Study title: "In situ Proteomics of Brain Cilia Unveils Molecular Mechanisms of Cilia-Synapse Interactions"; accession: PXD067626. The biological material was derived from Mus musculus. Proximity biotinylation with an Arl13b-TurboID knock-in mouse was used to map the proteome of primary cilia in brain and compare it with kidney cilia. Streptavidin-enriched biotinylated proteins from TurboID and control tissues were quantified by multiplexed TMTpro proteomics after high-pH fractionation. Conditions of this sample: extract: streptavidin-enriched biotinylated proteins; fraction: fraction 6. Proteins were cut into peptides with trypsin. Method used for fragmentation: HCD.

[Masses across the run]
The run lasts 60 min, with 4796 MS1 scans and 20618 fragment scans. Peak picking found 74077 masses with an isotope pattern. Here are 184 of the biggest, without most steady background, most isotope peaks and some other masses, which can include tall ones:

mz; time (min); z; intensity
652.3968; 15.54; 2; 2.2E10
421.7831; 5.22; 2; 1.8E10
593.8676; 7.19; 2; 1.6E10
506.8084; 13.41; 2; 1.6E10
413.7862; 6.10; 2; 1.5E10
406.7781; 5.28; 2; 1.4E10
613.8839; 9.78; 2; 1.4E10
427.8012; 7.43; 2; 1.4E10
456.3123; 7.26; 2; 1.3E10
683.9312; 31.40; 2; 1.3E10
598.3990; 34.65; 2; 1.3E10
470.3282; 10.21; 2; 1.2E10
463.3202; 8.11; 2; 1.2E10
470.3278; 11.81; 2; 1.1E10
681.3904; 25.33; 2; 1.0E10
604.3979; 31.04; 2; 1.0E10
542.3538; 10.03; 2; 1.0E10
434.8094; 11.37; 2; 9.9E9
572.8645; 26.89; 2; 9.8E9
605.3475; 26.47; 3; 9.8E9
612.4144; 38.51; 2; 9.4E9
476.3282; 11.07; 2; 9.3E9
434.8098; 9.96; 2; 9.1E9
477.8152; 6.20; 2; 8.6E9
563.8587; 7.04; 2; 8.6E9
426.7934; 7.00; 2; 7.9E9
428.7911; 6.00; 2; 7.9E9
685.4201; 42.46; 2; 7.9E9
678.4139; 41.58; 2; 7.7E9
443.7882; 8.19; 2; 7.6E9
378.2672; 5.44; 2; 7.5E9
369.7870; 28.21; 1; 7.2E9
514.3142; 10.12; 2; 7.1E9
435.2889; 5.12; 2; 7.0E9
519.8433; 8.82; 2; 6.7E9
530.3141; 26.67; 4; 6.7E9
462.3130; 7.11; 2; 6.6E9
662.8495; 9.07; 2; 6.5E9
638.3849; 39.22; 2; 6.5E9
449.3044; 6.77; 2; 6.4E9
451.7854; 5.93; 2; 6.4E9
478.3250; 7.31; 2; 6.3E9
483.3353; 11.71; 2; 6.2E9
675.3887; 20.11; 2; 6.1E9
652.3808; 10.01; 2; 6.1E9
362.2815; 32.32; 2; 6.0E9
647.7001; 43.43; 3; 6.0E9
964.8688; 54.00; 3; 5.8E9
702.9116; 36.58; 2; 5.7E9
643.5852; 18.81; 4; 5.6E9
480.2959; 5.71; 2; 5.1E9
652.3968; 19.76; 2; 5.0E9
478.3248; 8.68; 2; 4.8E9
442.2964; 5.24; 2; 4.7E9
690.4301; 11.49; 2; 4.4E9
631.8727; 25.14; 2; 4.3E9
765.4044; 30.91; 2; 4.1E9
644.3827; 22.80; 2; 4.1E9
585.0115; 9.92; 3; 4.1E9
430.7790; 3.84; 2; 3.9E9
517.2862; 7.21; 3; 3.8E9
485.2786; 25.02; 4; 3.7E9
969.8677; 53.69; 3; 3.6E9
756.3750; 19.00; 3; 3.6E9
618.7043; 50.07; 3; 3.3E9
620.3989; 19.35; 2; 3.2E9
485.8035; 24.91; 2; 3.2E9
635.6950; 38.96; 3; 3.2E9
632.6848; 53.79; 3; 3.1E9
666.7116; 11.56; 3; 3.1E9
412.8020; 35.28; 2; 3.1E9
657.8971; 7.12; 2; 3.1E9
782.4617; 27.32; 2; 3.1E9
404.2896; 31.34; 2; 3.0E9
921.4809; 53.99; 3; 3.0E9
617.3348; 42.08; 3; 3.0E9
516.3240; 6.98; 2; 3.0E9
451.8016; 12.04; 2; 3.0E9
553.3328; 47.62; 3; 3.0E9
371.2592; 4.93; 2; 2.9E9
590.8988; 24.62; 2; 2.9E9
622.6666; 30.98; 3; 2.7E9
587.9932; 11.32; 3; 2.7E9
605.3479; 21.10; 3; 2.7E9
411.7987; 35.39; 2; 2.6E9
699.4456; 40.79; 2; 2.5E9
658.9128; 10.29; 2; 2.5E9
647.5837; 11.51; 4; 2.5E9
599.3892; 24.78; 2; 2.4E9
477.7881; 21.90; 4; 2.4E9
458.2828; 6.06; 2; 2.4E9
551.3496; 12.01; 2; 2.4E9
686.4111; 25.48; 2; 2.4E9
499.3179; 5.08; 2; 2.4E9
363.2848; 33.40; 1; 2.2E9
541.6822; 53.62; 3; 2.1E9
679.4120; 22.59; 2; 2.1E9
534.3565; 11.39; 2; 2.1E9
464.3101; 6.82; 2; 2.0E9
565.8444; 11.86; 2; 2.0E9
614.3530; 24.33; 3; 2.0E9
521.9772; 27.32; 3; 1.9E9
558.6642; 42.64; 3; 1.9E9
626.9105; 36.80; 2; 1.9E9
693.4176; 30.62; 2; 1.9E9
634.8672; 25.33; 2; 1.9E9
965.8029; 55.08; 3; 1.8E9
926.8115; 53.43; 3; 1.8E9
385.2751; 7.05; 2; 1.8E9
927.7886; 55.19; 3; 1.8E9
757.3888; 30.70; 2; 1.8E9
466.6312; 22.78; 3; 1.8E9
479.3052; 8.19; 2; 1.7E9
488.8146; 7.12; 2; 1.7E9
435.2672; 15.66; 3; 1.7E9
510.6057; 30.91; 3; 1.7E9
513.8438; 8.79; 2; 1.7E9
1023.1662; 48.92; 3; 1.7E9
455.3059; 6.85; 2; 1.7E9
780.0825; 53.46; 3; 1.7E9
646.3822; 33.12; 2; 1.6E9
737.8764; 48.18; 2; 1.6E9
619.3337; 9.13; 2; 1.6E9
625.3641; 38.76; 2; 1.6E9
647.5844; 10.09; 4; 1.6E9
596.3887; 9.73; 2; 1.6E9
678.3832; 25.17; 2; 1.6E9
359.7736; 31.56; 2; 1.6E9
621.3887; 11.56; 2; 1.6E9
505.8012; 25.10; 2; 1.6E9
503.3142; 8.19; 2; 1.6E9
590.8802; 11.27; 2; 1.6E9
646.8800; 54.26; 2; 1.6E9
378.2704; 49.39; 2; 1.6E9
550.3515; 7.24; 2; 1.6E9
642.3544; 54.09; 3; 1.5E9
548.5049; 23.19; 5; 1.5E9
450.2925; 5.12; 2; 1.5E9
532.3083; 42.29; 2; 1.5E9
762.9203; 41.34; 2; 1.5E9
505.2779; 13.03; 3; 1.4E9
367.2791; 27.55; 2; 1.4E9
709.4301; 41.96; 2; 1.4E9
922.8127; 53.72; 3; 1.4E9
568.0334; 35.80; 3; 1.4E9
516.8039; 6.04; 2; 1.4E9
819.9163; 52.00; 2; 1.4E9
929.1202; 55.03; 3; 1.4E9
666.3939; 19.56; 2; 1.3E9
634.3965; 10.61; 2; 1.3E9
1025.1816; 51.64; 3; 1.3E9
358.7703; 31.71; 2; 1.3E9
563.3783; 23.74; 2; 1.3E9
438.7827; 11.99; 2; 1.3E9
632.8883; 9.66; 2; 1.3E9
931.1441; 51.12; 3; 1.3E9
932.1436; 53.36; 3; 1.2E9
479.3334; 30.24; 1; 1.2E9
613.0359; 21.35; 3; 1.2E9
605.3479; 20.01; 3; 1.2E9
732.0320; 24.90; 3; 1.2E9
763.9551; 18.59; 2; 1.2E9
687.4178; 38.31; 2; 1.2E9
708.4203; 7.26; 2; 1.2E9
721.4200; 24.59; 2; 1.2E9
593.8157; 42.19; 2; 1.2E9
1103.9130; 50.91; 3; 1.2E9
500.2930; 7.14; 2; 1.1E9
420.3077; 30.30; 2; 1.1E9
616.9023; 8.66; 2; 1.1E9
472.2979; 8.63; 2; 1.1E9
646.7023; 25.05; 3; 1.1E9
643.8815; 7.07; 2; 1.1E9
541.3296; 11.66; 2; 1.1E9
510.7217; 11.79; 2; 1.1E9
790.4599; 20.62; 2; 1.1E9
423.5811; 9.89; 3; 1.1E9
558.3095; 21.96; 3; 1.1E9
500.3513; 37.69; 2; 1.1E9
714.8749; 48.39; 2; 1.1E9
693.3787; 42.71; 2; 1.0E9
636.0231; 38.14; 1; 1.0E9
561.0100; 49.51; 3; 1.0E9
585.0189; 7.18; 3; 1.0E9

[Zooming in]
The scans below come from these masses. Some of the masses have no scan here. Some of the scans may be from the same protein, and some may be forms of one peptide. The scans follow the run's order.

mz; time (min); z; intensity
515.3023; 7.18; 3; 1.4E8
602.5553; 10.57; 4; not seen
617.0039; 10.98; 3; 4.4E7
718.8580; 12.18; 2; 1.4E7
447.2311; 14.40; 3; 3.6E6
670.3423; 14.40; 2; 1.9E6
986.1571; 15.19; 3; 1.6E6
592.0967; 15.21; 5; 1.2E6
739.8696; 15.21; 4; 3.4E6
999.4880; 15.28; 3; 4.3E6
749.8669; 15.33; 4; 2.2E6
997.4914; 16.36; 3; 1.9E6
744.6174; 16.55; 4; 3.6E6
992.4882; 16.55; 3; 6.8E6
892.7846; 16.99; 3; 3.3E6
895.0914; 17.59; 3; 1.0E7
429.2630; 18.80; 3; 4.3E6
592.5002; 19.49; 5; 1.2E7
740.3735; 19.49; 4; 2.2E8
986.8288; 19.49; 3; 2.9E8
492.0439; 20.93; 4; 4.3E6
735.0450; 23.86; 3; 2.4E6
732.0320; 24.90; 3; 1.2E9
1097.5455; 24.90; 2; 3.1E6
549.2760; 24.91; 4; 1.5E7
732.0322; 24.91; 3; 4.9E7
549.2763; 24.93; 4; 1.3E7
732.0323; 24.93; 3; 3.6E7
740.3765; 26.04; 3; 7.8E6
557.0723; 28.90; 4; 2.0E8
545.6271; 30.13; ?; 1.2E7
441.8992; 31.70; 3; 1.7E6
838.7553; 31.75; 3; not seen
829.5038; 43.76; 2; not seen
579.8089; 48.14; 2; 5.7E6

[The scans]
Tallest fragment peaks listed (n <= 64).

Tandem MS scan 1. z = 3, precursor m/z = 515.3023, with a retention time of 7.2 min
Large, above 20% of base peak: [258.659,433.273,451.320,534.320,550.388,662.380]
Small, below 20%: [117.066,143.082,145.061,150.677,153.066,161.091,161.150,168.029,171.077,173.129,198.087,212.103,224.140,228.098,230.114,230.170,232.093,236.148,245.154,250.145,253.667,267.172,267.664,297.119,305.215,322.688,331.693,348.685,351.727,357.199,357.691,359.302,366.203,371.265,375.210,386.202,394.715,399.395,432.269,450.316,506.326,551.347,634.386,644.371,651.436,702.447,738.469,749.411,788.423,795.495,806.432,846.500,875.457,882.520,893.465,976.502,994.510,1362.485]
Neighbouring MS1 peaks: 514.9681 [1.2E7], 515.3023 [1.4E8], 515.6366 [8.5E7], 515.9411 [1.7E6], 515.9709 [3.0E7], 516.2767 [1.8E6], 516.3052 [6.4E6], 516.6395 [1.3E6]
Call: [+304.2071]-QTQSGSTVK[+304.2071]
Confidence in the match: almost certain
Close rivals: none found
Peaks accounted for:
451.320,y1+
550.388,y2+
651.436,y3+
738.469,y4+
795.495,y5+
882.520,y6+
433.273,b1+
534.320,b2+
662.380,b3+
749.411,b4+
806.432,b5+
893.465,b6+
994.510,b7+
644.371,b3-H2O+
788.423,b5-H2O+
875.457,b6-H2O+
976.502,b7-H2O+
506.326,a2+
634.386,a3+
117.066,int SG-CO
145.061,int SG
212.103,int TQ-H2O
230.114,int TQ
232.093,int SGS
305.215,intact tag

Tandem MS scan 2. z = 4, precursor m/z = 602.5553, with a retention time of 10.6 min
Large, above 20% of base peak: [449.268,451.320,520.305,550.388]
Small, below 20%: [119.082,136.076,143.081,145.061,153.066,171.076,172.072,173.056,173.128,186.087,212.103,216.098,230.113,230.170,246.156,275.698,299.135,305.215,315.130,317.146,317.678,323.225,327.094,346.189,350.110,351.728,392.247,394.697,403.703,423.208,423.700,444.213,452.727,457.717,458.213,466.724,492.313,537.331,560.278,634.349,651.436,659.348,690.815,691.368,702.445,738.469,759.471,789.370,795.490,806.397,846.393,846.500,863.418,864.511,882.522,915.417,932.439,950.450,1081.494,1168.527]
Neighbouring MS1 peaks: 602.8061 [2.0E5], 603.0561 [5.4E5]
Compared with scan 1, the neutral mass is about 863.31 Da heavier. The peaks in common include scan 1's y1+, y2+, y3+, y4+, y5+ and y6+.
Call: [+304.2071]-SGANGDGSMSQTQSGSTVK[+304.2071]
Confidence in the match: almost certain
Close rivals: none found
Peaks accounted for:
451.320,y1+
550.388,y2+
275.698,y2++
651.436,y3+
738.469,y4+
795.490,y5+
882.522,y6+
392.247,b1+
449.268,b2+
520.305,b3+
634.349,b4+
691.368,b5+
806.397,b6+
863.418,b7+
950.450,b8+
1081.494,b9+
1168.527,b10+
864.511,y6-H2O+
789.370,b6-NH3+
846.393,b7-NH3+
932.439,b8-H2O+
492.313,a3+
145.061,int GS
172.072,int NG
173.056,int GD
186.087,int AN
212.103,int QT-H2O
216.098,int SQ
230.113,int QT
299.135,int SQT-H2O
317.146,int SQT
305.215,intact tag

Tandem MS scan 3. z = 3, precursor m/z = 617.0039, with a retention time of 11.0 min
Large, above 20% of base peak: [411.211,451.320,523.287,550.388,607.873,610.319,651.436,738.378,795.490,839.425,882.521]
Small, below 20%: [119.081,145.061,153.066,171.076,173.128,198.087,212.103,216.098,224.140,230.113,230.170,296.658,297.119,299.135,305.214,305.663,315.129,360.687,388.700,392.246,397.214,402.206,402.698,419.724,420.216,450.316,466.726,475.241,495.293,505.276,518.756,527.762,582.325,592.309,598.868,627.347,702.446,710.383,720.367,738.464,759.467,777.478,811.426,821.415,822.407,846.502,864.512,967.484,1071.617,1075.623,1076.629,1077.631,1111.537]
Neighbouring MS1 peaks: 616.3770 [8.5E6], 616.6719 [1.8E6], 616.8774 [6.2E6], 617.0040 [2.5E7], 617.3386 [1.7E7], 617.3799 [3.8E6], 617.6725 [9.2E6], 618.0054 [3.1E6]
Compared with scan 1, this peptide measures about 305.10 Da heavier. Recurring here: scan 1's y1+, y2+, y3+, y4+, y5+ and y6+. Shifted by that mass: that scan's b1+ to 738.378 (b4+ here), b2+ to 839.425 (b5+ here), b3+ to 967.484 (b6+ here), b5+ to 1111.537 (b8+ here).
Call: [+304.2071]-SMSQTQSGSTVK[+304.2071]
Confidence in the match: almost certain
Close rivals: none found
Peaks accounted for:
451.320,y1+
550.388,y2+
651.436,y3+
738.464,y4+
795.490,y5+
882.521,y6+
392.246,b1+
523.287,b2+
610.319,b3+
738.378,b4+
839.425,b5+
967.484,b6+
1111.537,b8+
777.478,y5-H2O+
864.512,y6-H2O+
505.276,b2-H2O+
592.309,b3-H2O+
720.367,b4-H2O+
821.415,b5-H2O+
495.293,a2+
582.325,a3+
710.383,a4+
811.426,a5+
145.061,int SG
198.087,int SQ-H2O
212.103,int QT-H2O
216.098,int SQ
230.113,int QT
305.214,intact tag

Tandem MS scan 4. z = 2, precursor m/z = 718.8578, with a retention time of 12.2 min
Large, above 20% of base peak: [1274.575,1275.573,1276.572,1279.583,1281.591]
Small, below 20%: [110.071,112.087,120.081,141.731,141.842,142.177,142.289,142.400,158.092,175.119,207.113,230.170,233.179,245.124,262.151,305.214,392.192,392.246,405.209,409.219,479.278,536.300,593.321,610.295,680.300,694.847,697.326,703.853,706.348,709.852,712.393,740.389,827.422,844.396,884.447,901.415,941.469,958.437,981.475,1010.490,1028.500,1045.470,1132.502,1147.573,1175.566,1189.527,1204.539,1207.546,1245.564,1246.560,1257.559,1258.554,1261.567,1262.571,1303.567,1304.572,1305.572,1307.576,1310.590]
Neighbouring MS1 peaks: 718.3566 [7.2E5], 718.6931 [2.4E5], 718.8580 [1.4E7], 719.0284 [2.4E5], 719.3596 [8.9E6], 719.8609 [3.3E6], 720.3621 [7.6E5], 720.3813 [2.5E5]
Call: [+304.2071]-SSGGFSGGSFSR
Confidence in the match: almost certain
Close rivals: none found
Peaks accounted for:
175.119,y1+
262.151,y2+
409.219,y3+
610.295,y6+
697.326,y7+
844.396,y8+
901.415,y9+
958.437,y10+
1045.470,y11+
392.246,b1+
479.278,b2+
536.300,b3+
593.321,b4+
740.389,b5+
827.422,b6+
884.447,b7+
941.469,b8+
1028.500,b9+
1175.566,b10+
158.092,y1-NH3+
245.124,y2-NH3+
392.192,y3-NH3+
680.300,y7-NH3+
1010.490,b9-H2O+
712.393,a5+
1147.573,a10+
709.852,precursor-H2O++
112.087,imm. R-NH3
120.081,imm. F
305.214,intact tag

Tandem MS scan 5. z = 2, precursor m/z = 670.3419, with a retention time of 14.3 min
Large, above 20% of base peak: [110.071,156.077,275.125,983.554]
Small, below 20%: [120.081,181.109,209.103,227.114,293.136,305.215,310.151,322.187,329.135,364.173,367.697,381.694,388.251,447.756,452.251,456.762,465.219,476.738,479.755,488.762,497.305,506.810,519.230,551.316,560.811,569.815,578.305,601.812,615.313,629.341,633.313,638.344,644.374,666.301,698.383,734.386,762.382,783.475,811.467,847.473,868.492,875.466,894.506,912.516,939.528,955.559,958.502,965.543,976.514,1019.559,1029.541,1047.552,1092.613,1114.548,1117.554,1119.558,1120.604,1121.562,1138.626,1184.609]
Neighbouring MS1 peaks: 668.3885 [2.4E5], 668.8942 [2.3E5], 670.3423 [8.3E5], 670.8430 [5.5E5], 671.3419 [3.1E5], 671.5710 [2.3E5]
Call: [+304.2071]-M[+15.9949]YFLTAHH
Confidence in the match: almost certain
Close rivals: none found
Peaks accounted for:
156.077,y1+
293.136,y2+
364.173,y3+
465.219,y4+
578.305,y5+
452.251,b1+
615.313,b2+
762.382,b3+
875.466,b4+
976.514,b5+
1047.552,b6+
1184.609,b7+
275.125,y2-H2O+
551.316,b2-CH4SO+
698.383,b3-CH4SO+
811.467,b4-CH4SO+
912.516,b5-CH4SO+
958.502,b5-H2O+
983.554,b6-CH4SO+
1029.541,b6-H2O+
1120.604,b7-CH4SO+
734.386,a3+
847.473,a4+
1019.559,a6+
638.344,precursor-CH4SO++
181.109,int AH-CO
209.103,int AH
310.151,int TAH
110.071,imm. H
120.081,imm. F
305.215,intact tag

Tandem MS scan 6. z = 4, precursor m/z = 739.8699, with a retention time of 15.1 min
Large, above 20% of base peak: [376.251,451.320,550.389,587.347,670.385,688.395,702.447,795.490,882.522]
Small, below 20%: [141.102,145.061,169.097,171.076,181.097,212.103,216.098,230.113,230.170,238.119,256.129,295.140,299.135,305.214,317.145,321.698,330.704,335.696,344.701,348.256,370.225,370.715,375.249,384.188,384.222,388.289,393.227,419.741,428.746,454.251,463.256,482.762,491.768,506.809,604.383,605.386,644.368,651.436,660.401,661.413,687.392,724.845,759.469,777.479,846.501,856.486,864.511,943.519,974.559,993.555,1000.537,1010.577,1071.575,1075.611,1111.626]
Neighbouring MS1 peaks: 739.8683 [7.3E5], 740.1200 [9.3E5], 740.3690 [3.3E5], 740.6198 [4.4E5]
Call: not identified

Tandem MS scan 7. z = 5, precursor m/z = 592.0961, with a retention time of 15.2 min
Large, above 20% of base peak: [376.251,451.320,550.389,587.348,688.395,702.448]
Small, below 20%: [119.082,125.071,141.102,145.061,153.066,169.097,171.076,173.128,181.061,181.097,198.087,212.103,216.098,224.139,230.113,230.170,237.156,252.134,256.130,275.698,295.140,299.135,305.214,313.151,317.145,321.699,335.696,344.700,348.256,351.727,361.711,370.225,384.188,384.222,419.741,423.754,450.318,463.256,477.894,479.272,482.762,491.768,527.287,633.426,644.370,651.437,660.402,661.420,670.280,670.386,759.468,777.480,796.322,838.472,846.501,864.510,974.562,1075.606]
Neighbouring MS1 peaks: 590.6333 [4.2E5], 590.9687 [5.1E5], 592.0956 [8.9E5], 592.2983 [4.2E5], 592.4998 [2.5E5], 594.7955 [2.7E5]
Call: unidentified

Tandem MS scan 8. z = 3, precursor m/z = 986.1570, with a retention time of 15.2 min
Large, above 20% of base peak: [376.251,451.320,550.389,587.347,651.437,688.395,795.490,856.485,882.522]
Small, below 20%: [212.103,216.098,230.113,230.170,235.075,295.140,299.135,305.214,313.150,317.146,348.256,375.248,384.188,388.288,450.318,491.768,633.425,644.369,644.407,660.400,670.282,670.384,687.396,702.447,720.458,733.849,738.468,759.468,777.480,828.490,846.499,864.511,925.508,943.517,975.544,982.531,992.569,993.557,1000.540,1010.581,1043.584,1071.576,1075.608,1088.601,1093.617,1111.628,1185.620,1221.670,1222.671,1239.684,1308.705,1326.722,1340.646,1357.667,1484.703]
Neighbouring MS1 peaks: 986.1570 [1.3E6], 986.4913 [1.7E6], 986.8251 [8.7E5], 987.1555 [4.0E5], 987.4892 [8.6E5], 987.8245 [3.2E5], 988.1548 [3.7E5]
Call: no confident match

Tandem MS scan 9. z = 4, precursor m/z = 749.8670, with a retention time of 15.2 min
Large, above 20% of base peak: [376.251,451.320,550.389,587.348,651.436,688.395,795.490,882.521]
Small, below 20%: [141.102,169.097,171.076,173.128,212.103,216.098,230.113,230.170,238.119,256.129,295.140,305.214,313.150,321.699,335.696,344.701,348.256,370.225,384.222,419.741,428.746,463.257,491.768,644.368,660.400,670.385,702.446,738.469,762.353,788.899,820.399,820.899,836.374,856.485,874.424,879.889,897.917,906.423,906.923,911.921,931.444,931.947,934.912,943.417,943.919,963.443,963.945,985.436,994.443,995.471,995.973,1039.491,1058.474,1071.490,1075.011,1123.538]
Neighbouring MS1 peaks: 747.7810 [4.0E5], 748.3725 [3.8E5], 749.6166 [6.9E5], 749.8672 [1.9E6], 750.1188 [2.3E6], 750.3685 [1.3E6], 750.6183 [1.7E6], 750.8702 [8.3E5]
Against scan 2, the neutral mass is about 589.25 Da heavier. Recurring here: scan 2's y1+, y2+, y3+, y4+, y5+ and y6+.
Call: [+304.2071]-APNTPASGANGDGSM[+15.9949]SQTQSGSTVK[+304.2071] with a sodium ion in place of a proton (+21.982 Da) (unlocalised)
Confidence in the match: highly likely
Close rivals: none found
Peaks accounted for:
451.320,y1+
550.389,y2+
651.436,y3+
738.469,y4+
795.490,y5+
882.521,y6+
906.423,y15++
963.443,y16++
376.251,b1+
587.348,b3+
688.395,b4+
856.485,b6+
874.424,y15-CH4SO++
897.917,y15-NH3++
931.444,y16-CH4SO++
670.385,b4-H2O+
348.256,a1+
660.400,a4+
141.102,int PA-CO
169.097,int PA
212.103,int PN
216.098,int NT
230.113,int QT
238.119,int PAS-H2O
256.129,int PAS
295.140,int PNT-H2O
313.150,int PNT
305.214,intact tag
906.923,y15++ 13C
931.947,y16-CH4SO++ 13C
963.945,y16++ 13C

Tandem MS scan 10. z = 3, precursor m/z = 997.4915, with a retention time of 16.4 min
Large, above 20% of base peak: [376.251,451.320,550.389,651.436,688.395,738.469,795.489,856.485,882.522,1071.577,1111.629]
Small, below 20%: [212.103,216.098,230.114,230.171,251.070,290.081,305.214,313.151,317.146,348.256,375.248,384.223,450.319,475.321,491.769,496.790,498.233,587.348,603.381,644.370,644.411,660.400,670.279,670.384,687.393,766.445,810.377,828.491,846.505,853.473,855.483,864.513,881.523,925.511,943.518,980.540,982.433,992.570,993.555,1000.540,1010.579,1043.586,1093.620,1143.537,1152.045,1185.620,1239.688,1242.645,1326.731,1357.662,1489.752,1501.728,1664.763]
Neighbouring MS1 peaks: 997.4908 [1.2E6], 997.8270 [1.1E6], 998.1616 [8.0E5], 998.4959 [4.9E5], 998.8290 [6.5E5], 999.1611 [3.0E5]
Compared with scan 2, the neutral mass is about 583.26 Da heavier. The peaks in common include scan 2's y1+, y2+, y3+, y4+, y5+ and y6+. Moved by the same mass: that scan's b9+ to 1664.763 (b15+ here).
Call: [+304.2071]-APNTPASGANGDGSM[+31.9898]SQTQSGSTVK[+304.2071]
Confidence in the match: highly likely
Close rivals: none found
Peaks accounted for:
451.320,y1+
550.389,y2+
651.436,y3+
738.469,y4+
795.489,y5+
882.522,y6+
1010.579,y7+
1111.629,y8+
1239.688,y9+
1326.731,y10+
1489.752,y11+
1152.045,y21++
376.251,b1+
587.348,b3+
688.395,b4+
856.485,b6+
943.518,b7+
1000.540,b8+
1071.577,b9+
1185.620,b10+
1242.645,b11+
1357.662,b12+
1501.728,b14+
1664.763,b15+
864.513,y6-H2O+
992.570,y7-H2O+
993.555,y7-NH3+
496.790,y7-H2O++
1093.620,y8-H2O+
1143.537,y21-NH3++
670.384,b4-H2O+
925.511,b7-H2O+
348.256,a1+
660.400,a4+
828.491,a6+
1043.586,a9+
212.103,int PN
216.098,int NT
230.114,int QT
251.070,int SM[+31.9898]
313.151,int PNT
317.146,int SQT
498.233,int PASGAN
305.214,intact tag

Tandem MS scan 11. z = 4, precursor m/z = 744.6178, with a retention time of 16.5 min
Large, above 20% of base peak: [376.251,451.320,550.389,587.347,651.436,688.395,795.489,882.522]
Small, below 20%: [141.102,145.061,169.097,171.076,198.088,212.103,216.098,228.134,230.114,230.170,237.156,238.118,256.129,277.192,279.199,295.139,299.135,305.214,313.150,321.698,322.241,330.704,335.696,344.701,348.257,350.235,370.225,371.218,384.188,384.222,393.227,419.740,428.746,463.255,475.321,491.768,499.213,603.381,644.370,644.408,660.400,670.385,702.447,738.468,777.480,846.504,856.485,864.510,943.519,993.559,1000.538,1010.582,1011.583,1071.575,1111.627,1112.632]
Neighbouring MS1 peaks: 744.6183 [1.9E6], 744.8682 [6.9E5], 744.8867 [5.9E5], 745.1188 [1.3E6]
Against scan 9, this peptide measures about 21.00 Da lighter. The peaks in common include that scan's b4+, b6+, y1+, y2+, y3+, y4+, y5+ and y6+.
Call: [+304.2071]-APNTPASGAN[+0.9840]GDGSM[+15.9949]SQTQSGSTVK[+304.2071]
Confidence in the match: highly likely
Close rivals: [+304.2071]-APNTPASGANGDGSM[+15.9949]SQ[+0.9840]TQSGSTVK[+304.2071] - less likely
Peaks accounted for (top candidate):
451.320,y1+
550.389,y2+
651.436,y3+
738.468,y4+
795.489,y5+
882.522,y6+
1010.582,y7+
1111.627,y8+
376.251,b1+
587.347,b3+
688.395,b4+
856.485,b6+
943.519,b7+
1000.538,b8+
1071.575,b9+
777.480,y5-H2O+
864.510,y6-H2O+
993.559,y7-NH3+
670.385,b4-H2O+
348.257,a1+
660.400,a4+
141.102,int PA-CO
145.061,int SG
169.097,int PA
198.088,int NT-H2O
212.103,int PN
216.098,int NT
230.114,int QT
238.118,int PAS-H2O
256.129,int PAS
295.139,int PNT-H2O
313.150,int PNT
384.188,int NTPA
499.213,int PASGAN[+0.9840]
305.214,intact tag
1011.583,y7+ 13C
1112.632,y8+ 13C

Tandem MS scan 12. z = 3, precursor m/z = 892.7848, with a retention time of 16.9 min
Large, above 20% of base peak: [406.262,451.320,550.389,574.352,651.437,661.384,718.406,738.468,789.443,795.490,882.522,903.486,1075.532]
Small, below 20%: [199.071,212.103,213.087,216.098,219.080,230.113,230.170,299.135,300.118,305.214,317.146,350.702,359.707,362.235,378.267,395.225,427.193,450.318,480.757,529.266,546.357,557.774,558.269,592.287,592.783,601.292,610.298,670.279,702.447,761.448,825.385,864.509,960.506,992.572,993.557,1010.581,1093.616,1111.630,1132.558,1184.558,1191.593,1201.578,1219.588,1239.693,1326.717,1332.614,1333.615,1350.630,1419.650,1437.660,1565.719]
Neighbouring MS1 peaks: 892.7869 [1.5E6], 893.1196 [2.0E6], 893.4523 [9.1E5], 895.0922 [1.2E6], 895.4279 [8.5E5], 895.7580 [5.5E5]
Against scan 2, this peptide measures about 269.14 Da heavier. Recurring here: scan 2's y1+, y2+, y3+, y4+, y5+ and y6+. Shifted by that mass: that scan's b1+ to 661.384 (b4+ here), b2+ to 718.406 (b5+ here), b3+ to 789.443 (b6+ here), b4+ to 903.486 (b7+ here), b5+ to 960.506 (b8+ here).
Call: [+304.2071]-TPASGANGDGSMSQTQSGSTVK[+304.2071]
Confidence in the match: almost certain
Close rivals: none found
Peaks accounted for:
451.320,y1+
550.389,y2+
651.437,y3+
738.468,y4+
795.490,y5+
882.522,y6+
1010.581,y7+
1111.630,y8+
1239.693,y9+
1326.717,y10+
406.262,b1+
574.352,b3+
661.384,b4+
718.406,b5+
789.443,b6+
903.486,b7+
960.506,b8+
1075.532,b9+
1132.558,b10+
1219.588,b11+
1350.630,b12+
1437.660,b13+
1565.719,b14+
864.509,y6-H2O+
992.572,y7-H2O+
993.557,y7-NH3+
1093.616,y8-H2O+
1201.578,b11-H2O+
1332.614,b12-H2O+
1419.650,b13-H2O+
378.267,a1+
546.357,a3+
761.448,a6+
1191.593,a11+
212.103,int QT-H2O
216.098,int SQ
219.080,int SM
230.113,int QT
299.135,int SQT-H2O
317.146,int SQT
305.214,intact tag
1333.615,b12-H2O+ 13C

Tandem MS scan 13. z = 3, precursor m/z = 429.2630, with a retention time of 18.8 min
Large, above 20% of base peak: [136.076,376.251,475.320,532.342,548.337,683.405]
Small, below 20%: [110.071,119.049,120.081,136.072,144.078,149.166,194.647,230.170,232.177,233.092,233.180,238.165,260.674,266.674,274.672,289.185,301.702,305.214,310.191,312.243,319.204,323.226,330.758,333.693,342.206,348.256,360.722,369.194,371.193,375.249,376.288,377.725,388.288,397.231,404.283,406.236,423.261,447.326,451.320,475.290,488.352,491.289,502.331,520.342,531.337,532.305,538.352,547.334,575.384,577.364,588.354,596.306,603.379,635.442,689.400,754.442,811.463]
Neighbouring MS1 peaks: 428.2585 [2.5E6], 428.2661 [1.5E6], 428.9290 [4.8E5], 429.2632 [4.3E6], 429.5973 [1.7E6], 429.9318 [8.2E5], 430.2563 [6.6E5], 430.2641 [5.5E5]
Call: [+304.2071]-AVGAYS[-18.0106]K[+304.2071]
Confidence in the match: highly likely
Close rivals: none found
Peaks accounted for:
451.320,y1+
520.342,y2+
260.674,y2++
683.405,y3+
342.206,y3++
754.442,y4+
377.725,y4++
811.463,y5+
406.236,y5++
376.251,b1+
475.320,b2+
532.342,b3+
603.379,b4+
502.331,y2-H2O+
333.693,y3-NH3++
397.231,y5-H2O++
348.256,a1+
447.326,a2+
575.384,a4+
423.261,precursor-H2O+++
233.092,int YS[-18.0106]
136.076,imm. Y
305.214,intact tag

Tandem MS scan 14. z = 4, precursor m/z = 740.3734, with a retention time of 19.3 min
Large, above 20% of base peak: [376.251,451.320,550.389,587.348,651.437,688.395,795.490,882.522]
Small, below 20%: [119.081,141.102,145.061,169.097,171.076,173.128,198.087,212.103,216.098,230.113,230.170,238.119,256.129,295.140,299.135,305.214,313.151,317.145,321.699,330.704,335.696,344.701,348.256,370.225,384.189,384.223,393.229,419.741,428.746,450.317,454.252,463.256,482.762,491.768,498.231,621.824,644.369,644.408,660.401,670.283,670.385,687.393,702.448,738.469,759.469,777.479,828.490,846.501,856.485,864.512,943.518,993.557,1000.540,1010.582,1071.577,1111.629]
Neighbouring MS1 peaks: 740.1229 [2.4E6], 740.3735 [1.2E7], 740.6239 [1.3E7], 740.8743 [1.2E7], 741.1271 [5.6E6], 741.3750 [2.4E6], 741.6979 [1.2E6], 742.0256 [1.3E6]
Against scan 10, the neutral mass is about 31.99 Da lighter. The peaks in common include that scan's y1+, y2+, y3+, y4+, y5+, y6+, y7+ and y8+.
Call: [+304.2071]-APNTPASGANGDGSMSQTQSGSTVK[+304.2071]
Confidence in the match: almost certain
Close rivals: none found
Peaks accounted for:
451.320,y1+
550.389,y2+
651.437,y3+
738.469,y4+
795.490,y5+
882.522,y6+
1010.582,y7+
1111.629,y8+
376.251,b1+
587.348,b3+
688.395,b4+
856.485,b6+
943.518,b7+
1000.540,b8+
1071.577,b9+
777.479,y5-H2O+
864.512,y6-H2O+
993.557,y7-NH3+
670.385,b4-H2O+
348.256,a1+
660.401,a4+
828.490,a6+
141.102,int PA-CO
145.061,int SG
169.097,int PA
198.087,int NT-H2O
212.103,int PN
216.098,int NT
230.113,int QT
238.119,int PAS-H2O
256.129,int PAS
295.140,int PNT-H2O
299.135,int SQT-H2O
313.151,int PNT
317.145,int SQT
384.189,int NTPA
498.231,int PASGAN
305.214,intact tag

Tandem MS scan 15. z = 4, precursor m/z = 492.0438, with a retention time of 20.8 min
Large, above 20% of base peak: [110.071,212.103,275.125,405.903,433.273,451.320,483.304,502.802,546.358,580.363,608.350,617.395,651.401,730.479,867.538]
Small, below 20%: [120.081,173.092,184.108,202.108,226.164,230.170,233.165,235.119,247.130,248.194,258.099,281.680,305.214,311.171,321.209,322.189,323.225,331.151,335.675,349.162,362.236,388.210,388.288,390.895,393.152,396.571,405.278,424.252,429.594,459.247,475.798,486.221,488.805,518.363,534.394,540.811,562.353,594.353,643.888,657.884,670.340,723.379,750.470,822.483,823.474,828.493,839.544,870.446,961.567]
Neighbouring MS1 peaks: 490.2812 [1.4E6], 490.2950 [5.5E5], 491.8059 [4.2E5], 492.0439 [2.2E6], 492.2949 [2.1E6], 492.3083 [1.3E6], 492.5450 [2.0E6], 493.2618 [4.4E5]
Call: [+304.2071]-GAIAIHHPNVAEK[+304.2071]
Confidence in the match: almost certain
Close rivals: none found
Peaks accounted for:
451.320,y1+
226.164,y1++
580.363,y2+
651.401,y3+
750.470,y4+
961.567,y6+
362.236,b1+
433.273,b2+
546.358,b3+
617.395,b4+
730.479,b5+
867.538,b6+
502.802,b7++
608.350,b9++
405.903,b9+++
657.884,b10++
562.353,y2-H2O+
281.680,y2-H2O++
540.811,y7-H2O++
405.278,a2+
518.363,a3+
839.544,a6+
184.108,int PN-CO
212.103,int PN
235.119,int HP
247.130,int HH-CO
275.125,int HH
311.171,int PNV
322.189,int AIH
349.162,int HPN
388.210,int IHH
459.247,int AIHH
486.221,int HHPN
110.071,imm. H
305.214,intact tag

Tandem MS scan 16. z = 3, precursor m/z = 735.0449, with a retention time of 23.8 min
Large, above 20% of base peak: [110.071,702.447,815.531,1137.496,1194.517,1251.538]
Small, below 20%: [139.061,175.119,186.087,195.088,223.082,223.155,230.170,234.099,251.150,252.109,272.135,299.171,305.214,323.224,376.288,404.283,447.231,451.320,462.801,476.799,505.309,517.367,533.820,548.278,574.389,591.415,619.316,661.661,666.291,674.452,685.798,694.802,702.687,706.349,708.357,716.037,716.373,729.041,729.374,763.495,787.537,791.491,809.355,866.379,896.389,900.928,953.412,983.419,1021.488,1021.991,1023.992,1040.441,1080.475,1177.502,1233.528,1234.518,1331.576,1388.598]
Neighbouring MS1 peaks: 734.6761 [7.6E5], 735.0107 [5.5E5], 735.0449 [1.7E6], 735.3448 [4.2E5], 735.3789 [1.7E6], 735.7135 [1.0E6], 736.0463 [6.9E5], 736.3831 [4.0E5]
Call: [+304.2071]-VLGQLHGGPSSC[+57.0215]SATGTNR
Confidence in the match: almost certain
Close rivals: none found
Peaks accounted for:
175.119,y1+
447.231,y4+
548.278,y5+
619.316,y6+
706.349,y7+
866.379,y8+
953.412,y9+
1040.441,y10+
1137.496,y11+
1194.517,y12+
1251.538,y13+
1388.598,y14+
694.802,y14++
404.283,b1+
517.367,b2+
574.389,b3+
702.447,b4+
815.531,b5+
476.799,b6++
505.309,b7++
533.820,b8++
272.135,y2-NH3+
1233.528,y13-H2O+
1234.518,y13-NH3+
685.798,y14-H2O++
376.288,a1+
674.452,a4+
787.537,a5+
729.041,precursor-H2O+++
729.374,precursor-NH3+++
186.087,int GQ
195.088,int HG
223.155,int LH-CO
251.150,int LH
252.109,int HGG
299.171,int LGQ
110.071,imm. H
305.214,intact tag

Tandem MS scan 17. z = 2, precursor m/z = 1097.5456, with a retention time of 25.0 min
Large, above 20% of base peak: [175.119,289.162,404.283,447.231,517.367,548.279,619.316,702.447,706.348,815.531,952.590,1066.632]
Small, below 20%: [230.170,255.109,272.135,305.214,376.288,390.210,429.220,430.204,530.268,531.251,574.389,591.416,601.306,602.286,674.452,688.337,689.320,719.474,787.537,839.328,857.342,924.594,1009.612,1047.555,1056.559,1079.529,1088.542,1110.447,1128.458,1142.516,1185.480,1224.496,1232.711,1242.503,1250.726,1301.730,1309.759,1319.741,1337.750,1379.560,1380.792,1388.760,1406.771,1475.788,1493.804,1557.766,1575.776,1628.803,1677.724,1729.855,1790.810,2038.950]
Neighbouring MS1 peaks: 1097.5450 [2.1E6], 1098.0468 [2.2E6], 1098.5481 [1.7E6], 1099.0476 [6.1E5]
Against scan 16, this peptide measures about 9.04 Da lighter. Recurring here: scan 16's b3+, b4+, b5+, y1+, y4+, y5+, y6+ and y7+. Shifted by that mass: that scan's y8+ to 857.342, y11+ to 1128.458, y12+ to 1185.480, y13+ to 1242.503, y14+ to 1379.560.
Call: [+304.2071]-VLGQLHGGPSSC[+47.9847]SATGTNR
Confidence in the match: highly likely
Close rivals: none found
Peaks accounted for:
175.119,y1+
289.162,y2+
390.210,y3+
447.231,y4+
548.279,y5+
619.316,y6+
706.348,y7+
857.342,y8+
1128.458,y11+
1185.480,y12+
1242.503,y13+
1379.560,y14+
1677.724,y17+
1790.810,y18+
404.283,b1+
517.367,b2+
574.389,b3+
702.447,b4+
815.531,b5+
952.590,b6+
1009.612,b7+
1066.632,b8+
1250.726,b10+
1337.750,b11+
1575.776,b13+
272.135,y2-NH3+
429.220,y4-H2O+
430.204,y4-NH3+
530.268,y5-H2O+
531.251,y5-NH3+
601.306,y6-H2O+
602.286,y6-NH3+
688.337,y7-H2O+
689.320,y7-NH3+
839.328,y8-H2O+
1110.447,y11-H2O+
1224.496,y13-H2O+
1232.711,b10-H2O+
1319.741,b11-H2O+
1557.766,b13-H2O+
1628.803,b14-H2O+
1729.855,b15-H2O+
376.288,a1+
674.452,a4+
787.537,a5+
924.594,a6+
1309.759,a11+
1088.542,precursor-H2O++
305.214,intact tag

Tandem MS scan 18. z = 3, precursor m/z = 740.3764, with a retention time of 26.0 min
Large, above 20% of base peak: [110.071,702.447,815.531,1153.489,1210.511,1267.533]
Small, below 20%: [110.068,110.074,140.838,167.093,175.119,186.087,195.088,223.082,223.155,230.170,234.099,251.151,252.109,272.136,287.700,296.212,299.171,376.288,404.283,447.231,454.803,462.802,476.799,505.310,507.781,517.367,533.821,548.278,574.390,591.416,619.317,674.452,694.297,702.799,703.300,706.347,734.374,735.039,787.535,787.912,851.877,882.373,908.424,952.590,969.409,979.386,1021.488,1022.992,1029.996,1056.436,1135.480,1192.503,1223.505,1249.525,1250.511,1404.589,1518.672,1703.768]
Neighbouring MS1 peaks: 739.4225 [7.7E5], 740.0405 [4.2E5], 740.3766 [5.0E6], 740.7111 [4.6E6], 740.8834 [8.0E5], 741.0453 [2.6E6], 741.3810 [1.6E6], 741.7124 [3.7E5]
Call: not identified

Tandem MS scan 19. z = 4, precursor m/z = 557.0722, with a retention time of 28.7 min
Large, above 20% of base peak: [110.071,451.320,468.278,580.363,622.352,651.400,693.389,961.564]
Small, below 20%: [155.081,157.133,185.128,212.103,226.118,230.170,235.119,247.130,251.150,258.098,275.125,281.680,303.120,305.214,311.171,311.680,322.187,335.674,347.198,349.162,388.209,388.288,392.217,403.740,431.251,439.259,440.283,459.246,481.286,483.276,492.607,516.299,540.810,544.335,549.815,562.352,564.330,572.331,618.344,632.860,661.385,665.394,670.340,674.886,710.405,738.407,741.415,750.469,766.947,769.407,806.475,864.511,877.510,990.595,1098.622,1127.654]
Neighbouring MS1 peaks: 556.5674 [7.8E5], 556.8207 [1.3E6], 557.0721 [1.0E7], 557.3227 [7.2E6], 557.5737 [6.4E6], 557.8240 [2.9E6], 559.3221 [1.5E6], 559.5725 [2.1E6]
Relative to scan 15, the neutral mass is about 260.11 Da heavier. Recurring here: that scan's y1+, y2+, y3+, y4+ and y6+. Shifted by that mass: that scan's b1+ to 622.352 (b3+ here), b2+ to 693.389 (b4+ here), b3+ to 806.475 (b5+ here), b4+ to 877.510 (b6+ here), b5+ to 990.595 (b7+ here).
Call: [+304.2071]-YPGAIAIHHPNVAEK[+304.2071]
Confidence in the match: almost certain
Close rivals: none found
Peaks accounted for:
451.320,y1+
580.363,y2+
651.400,y3+
750.469,y4+
864.511,y5+
961.564,y6+
481.286,y6++
1098.622,y7+
549.815,y7++
618.344,y8++
674.886,y9++
710.405,y10++
766.947,y11++
468.278,b1+
622.352,b3+
693.389,b4+
806.475,b5+
877.510,b6+
990.595,b7+
1127.654,b8+
564.330,b8++
632.860,b9++
738.407,b11++
492.607,b11+++
562.352,y2-H2O+
281.680,y2-H2O++
540.810,y7-H2O++
440.283,a1+
665.394,a4+
155.081,int PG
157.133,int AI-CO
185.128,int AI
212.103,int PN
226.118,int PGA
235.119,int HP
247.130,int HH-CO
251.150,int IH
275.125,int HH
311.171,int PNV
322.187,int AIH
349.162,int HPN
388.209,int IHH
459.246,int AIHH
110.071,imm. H
305.214,intact tag

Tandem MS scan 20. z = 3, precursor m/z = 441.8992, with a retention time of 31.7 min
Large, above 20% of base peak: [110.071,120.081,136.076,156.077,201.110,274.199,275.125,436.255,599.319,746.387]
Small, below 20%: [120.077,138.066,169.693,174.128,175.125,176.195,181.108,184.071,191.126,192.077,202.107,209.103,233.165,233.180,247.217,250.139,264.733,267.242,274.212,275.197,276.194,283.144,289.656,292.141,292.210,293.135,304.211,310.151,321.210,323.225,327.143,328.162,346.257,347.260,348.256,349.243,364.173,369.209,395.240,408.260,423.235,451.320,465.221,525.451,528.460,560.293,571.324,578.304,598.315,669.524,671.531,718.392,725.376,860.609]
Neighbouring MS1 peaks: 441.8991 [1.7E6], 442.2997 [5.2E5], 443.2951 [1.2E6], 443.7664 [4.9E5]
Against scan 5, this peptide measures about 15.99 Da lighter. Shared peaks include that scan's y1+, y2+, y3+, y4+ and y5+. Moved by the same mass: that scan's b1+ to 436.255, b2+ to 599.319, b3+ to 746.387.
Call: [+304.2071]-MYFLTAHH
Confidence in the match: almost certain
Close rivals: none found
Peaks accounted for:
156.077,y1+
293.135,y2+
364.173,y3+
465.221,y4+
578.304,y5+
289.656,y5++
725.376,y6+
436.255,b1+
599.319,b2+
746.387,b3+
138.066,y1-H2O+
275.125,y2-H2O+
560.293,y5-H2O+
408.260,a1+
571.324,a2+
718.392,a3+
181.108,int AH-CO
209.103,int AH
292.141,int TAH-H2O
310.151,int TAH
423.235,int LTAH
110.071,imm. H
120.081,imm. F
136.076,imm. Y

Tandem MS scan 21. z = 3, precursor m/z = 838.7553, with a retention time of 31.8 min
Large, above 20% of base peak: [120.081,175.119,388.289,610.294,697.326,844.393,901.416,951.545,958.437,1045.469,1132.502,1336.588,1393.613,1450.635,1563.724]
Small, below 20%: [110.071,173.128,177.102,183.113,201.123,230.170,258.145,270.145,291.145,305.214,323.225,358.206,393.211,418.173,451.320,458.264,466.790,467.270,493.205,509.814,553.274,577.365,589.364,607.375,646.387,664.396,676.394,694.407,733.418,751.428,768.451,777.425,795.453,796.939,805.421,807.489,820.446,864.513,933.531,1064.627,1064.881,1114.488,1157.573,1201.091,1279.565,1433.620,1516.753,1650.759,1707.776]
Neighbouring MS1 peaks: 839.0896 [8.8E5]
Compared with scan 4, this peptide measures about 1077.54 Da heavier. The peaks in common include scan 4's y1+, y6+, y7+, y8+, y9+, y10+ and y11+.
Call: ISSSK[+304.2071]GSLGGGFSSGGFSGGSFSR
Confidence in the match: almost certain
Close rivals: none found
Peaks accounted for:
175.119,y1+
553.274,y5+
610.294,y6+
697.326,y7+
844.393,y8+
901.416,y9+
958.437,y10+
1045.469,y11+
1132.502,y12+
1279.565,y13+
1336.588,y14+
1393.613,y15+
1450.635,y16+
1563.724,y17+
1650.759,y18+
1707.776,y19+
1157.573,y22++
1201.091,y23++
201.123,b2+
807.489,b5+
864.513,b6+
951.545,b7+
1064.627,b8+
1114.488,y12-H2O+
1433.620,y16-NH3+
183.113,b2-H2O+
270.145,b3-H2O+
933.531,b7-H2O+
467.270,b7-H2O++
173.128,a2+
258.145,int GSL
577.365,int SK[+304.2071]G
589.364,int SSK[+304.2071]-H2O
607.375,int SSK[+304.2071]
664.396,int SSK[+304.2071]G
694.407,int SSSK[+304.2071]
120.081,imm. F
305.214,intact tag

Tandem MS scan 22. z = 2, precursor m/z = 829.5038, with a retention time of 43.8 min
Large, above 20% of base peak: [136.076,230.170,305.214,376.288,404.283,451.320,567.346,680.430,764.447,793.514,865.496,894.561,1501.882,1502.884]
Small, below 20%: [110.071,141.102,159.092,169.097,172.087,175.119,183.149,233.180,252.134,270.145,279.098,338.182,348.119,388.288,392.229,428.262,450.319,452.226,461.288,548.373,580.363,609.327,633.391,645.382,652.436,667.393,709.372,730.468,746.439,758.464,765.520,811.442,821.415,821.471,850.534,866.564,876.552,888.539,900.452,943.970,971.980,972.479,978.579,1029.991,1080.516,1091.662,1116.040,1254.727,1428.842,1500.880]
Call: [+304.2071]-VYLITPSEK[+304.2071]
Confidence in the match: almost certain
Close rivals: none found
Peaks accounted for:
451.320,y1+
580.363,y2+
667.393,y3+
764.447,y4+
865.496,y5+
978.579,y6+
1091.662,y7+
1254.727,y8+
404.283,b1+
567.346,b2+
680.430,b3+
793.514,b4+
894.561,b5+
746.439,y4-H2O+
876.552,b5-H2O+
376.288,a1+
652.436,a3+
765.520,a4+
866.564,a5+
136.076,imm. Y
305.214,intact tag

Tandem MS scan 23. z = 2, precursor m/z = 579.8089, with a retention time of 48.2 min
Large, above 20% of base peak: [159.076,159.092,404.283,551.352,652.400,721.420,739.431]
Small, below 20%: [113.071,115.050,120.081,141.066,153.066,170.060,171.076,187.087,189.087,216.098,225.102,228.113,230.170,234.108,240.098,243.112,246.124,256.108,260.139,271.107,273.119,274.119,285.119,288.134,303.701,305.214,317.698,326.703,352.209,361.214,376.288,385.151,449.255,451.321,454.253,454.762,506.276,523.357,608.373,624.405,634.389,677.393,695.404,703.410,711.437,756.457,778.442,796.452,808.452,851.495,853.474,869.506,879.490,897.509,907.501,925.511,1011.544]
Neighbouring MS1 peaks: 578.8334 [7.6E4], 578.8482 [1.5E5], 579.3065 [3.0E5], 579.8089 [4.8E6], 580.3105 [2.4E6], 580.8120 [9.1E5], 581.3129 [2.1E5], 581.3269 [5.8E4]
Call: [+304.2071]-VFTSWTGG
Confidence in the match: highly likely
Close rivals: none found
Peaks accounted for:
234.108,y3+
404.283,b1+
551.352,b2+
652.400,b3+
739.431,b4+
925.511,b5+
115.050,y2-H2O+
216.098,y3-H2O+
634.389,b3-H2O+
721.420,b4-H2O+
907.501,b5-H2O+
376.288,a1+
523.357,a2+
624.405,a3+
711.437,a4+
141.066,int TG-H2O
159.076,int TG
171.076,int TS-H2O
189.087,int TS
246.124,int SW-CO
256.108,int SW-H2O
260.139,int WT-CO
274.119,int SW
288.134,int WT
120.081,imm. F
159.092,imm. W
305.214,intact tag

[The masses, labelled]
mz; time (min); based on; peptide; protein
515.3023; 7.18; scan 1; [+304.2071]-QTQSGSTVK[+304.2071]; Protease 1 (P15636) of Achromobacter lyticus, a contaminant
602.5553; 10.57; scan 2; [+304.2071]-SGANGDGSMSQTQSGSTVK[+304.2071]; Protease 1 (P15636) of Achromobacter lyticus, a contaminant
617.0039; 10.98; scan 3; [+304.2071]-SMSQTQSGSTVK[+304.2071]; Protease 1 (P15636) of Achromobacter lyticus, a contaminant
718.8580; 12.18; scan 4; [+304.2071]-SSGGFSGGSFSR; KRT10 of Homo sapiens (or a close relative), a contaminant
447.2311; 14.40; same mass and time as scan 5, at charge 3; [+304.2071]-M[+15.9949]YFLTAHH; Protease 1 (P15636) of Achromobacter lyticus, a contaminant
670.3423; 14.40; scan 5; [+304.2071]-M[+15.9949]YFLTAHH; Protease 1 (P15636) of Achromobacter lyticus, a contaminant
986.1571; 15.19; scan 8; unknown; -
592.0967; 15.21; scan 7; unknown; -
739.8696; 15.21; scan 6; unknown; -
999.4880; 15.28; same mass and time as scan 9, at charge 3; [+304.2071]-APNTPASGANGDGSM[+15.9949]SQTQSGSTVK[+304.2071] and a sodium ion in place of a proton (+21.982 Da), position not fixed by the fragments; Protease 1 (P15636) of Achromobacter lyticus, a contaminant
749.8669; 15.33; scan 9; [+304.2071]-APNTPASGANGDGSM[+15.9949]SQTQSGSTVK[+304.2071] with a sodium ion in place of a proton (+21.982 Da); the site is not settled; Protease 1 (P15636) of Achromobacter lyticus, a contaminant
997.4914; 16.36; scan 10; [+304.2071]-APNTPASGANGDGSM[+31.9898]SQTQSGSTVK[+304.2071]; Protease 1 (P15636) of Achromobacter lyticus, a contaminant
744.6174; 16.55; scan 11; [+304.2071]-APNTPASGAN[+0.9840]GDGSM[+15.9949]SQTQSGSTVK[+304.2071] (site uncertain); Protease 1 (P15636) of Achromobacter lyticus, a contaminant
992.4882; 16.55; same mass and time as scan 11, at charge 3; [+304.2071]-APNTPASGAN[+0.9840]GDGSM[+15.9949]SQTQSGSTVK[+304.2071] (site uncertain); Protease 1 (P15636) of Achromobacter lyticus, a contaminant
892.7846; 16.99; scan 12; [+304.2071]-TPASGANGDGSMSQTQSGSTVK[+304.2071]; Protease 1 (P15636) of Achromobacter lyticus, a contaminant
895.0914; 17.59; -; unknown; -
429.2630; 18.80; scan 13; [+304.2071]-AVGAYS[-18.0106]K[+304.2071]; Protease 1 (P15636) of Achromobacter lyticus, a contaminant
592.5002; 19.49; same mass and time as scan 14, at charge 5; [+304.2071]-APNTPASGANGDGSMSQTQSGSTVK[+304.2071]; Protease 1 (P15636) of Achromobacter lyticus, a contaminant
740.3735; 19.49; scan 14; [+304.2071]-APNTPASGANGDGSMSQTQSGSTVK[+304.2071]; Protease 1 (P15636) of Achromobacter lyticus, a contaminant
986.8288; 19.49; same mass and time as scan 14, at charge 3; [+304.2071]-APNTPASGANGDGSMSQTQSGSTVK[+304.2071]; Protease 1 (P15636) of Achromobacter lyticus, a contaminant
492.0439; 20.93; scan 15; [+304.2071]-GAIAIHHPNVAEK[+304.2071]; Protease 1 (P15636) of Achromobacter lyticus, a contaminant
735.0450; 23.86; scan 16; [+304.2071]-VLGQLHGGPSSC[+57.0215]SATGTNR; Protease 1 (P15636) of Achromobacter lyticus, a contaminant
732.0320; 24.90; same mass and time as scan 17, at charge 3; [+304.2071]-VLGQLHGGPSSC[+47.9847]SATGTNR; Protease 1 (P15636) of Achromobacter lyticus, a contaminant
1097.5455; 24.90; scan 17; [+304.2071]-VLGQLHGGPSSC[+47.9847]SATGTNR; Protease 1 (P15636) of Achromobacter lyticus, a contaminant
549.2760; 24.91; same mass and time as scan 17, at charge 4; [+304.2071]-VLGQLHGGPSSC[+47.9847]SATGTNR; Protease 1 (P15636) of Achromobacter lyticus, a contaminant
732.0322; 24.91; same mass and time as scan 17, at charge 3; [+304.2071]-VLGQLHGGPSSC[+47.9847]SATGTNR; Protease 1 (P15636) of Achromobacter lyticus, a contaminant
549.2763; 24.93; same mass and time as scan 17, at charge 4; [+304.2071]-VLGQLHGGPSSC[+47.9847]SATGTNR; Protease 1 (P15636) of Achromobacter lyticus, a contaminant
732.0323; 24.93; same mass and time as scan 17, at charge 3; [+304.2071]-VLGQLHGGPSSC[+47.9847]SATGTNR; Protease 1 (P15636) of Achromobacter lyticus, a contaminant
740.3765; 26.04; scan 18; unknown; -
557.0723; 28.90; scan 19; [+304.2071]-YPGAIAIHHPNVAEK[+304.2071]; Protease 1 (P15636) of Achromobacter lyticus, a contaminant
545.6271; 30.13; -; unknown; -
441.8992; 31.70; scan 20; [+304.2071]-MYFLTAHH; Protease 1 (P15636) of Achromobacter lyticus, a contaminant
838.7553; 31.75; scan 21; ISSSK[+304.2071]GSLGGGFSSGGFSGGSFSR; KRT10 of Homo sapiens (or a close relative), a contaminant
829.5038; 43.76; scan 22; [+304.2071]-VYLITPSEK[+304.2071]; Stxbp1
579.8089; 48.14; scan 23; [+304.2071]-VFTSWTGG; Protease 1 (P15636) of Achromobacter lyticus, a contaminant

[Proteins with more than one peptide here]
- Scans 1, 2, 3, 5, 9, 10, 11, 12, 13, 14, 15, 16, 17, 19, 20 and 23: 11 peptides of Protease 1 (P15636, Achromobacter lyticus), a common contaminant. These scans cover residues 229-235, 255-262, 287-311, 346-360, 410-428 and 435-442 of its 653 residues.
- Scans 4 and 21: 2 peptides of Keratin, type I cytoskeletal 10 (KRT10, P13645, Homo sapiens), a common contaminant. These scans cover residues 36-59 of its 584 residues.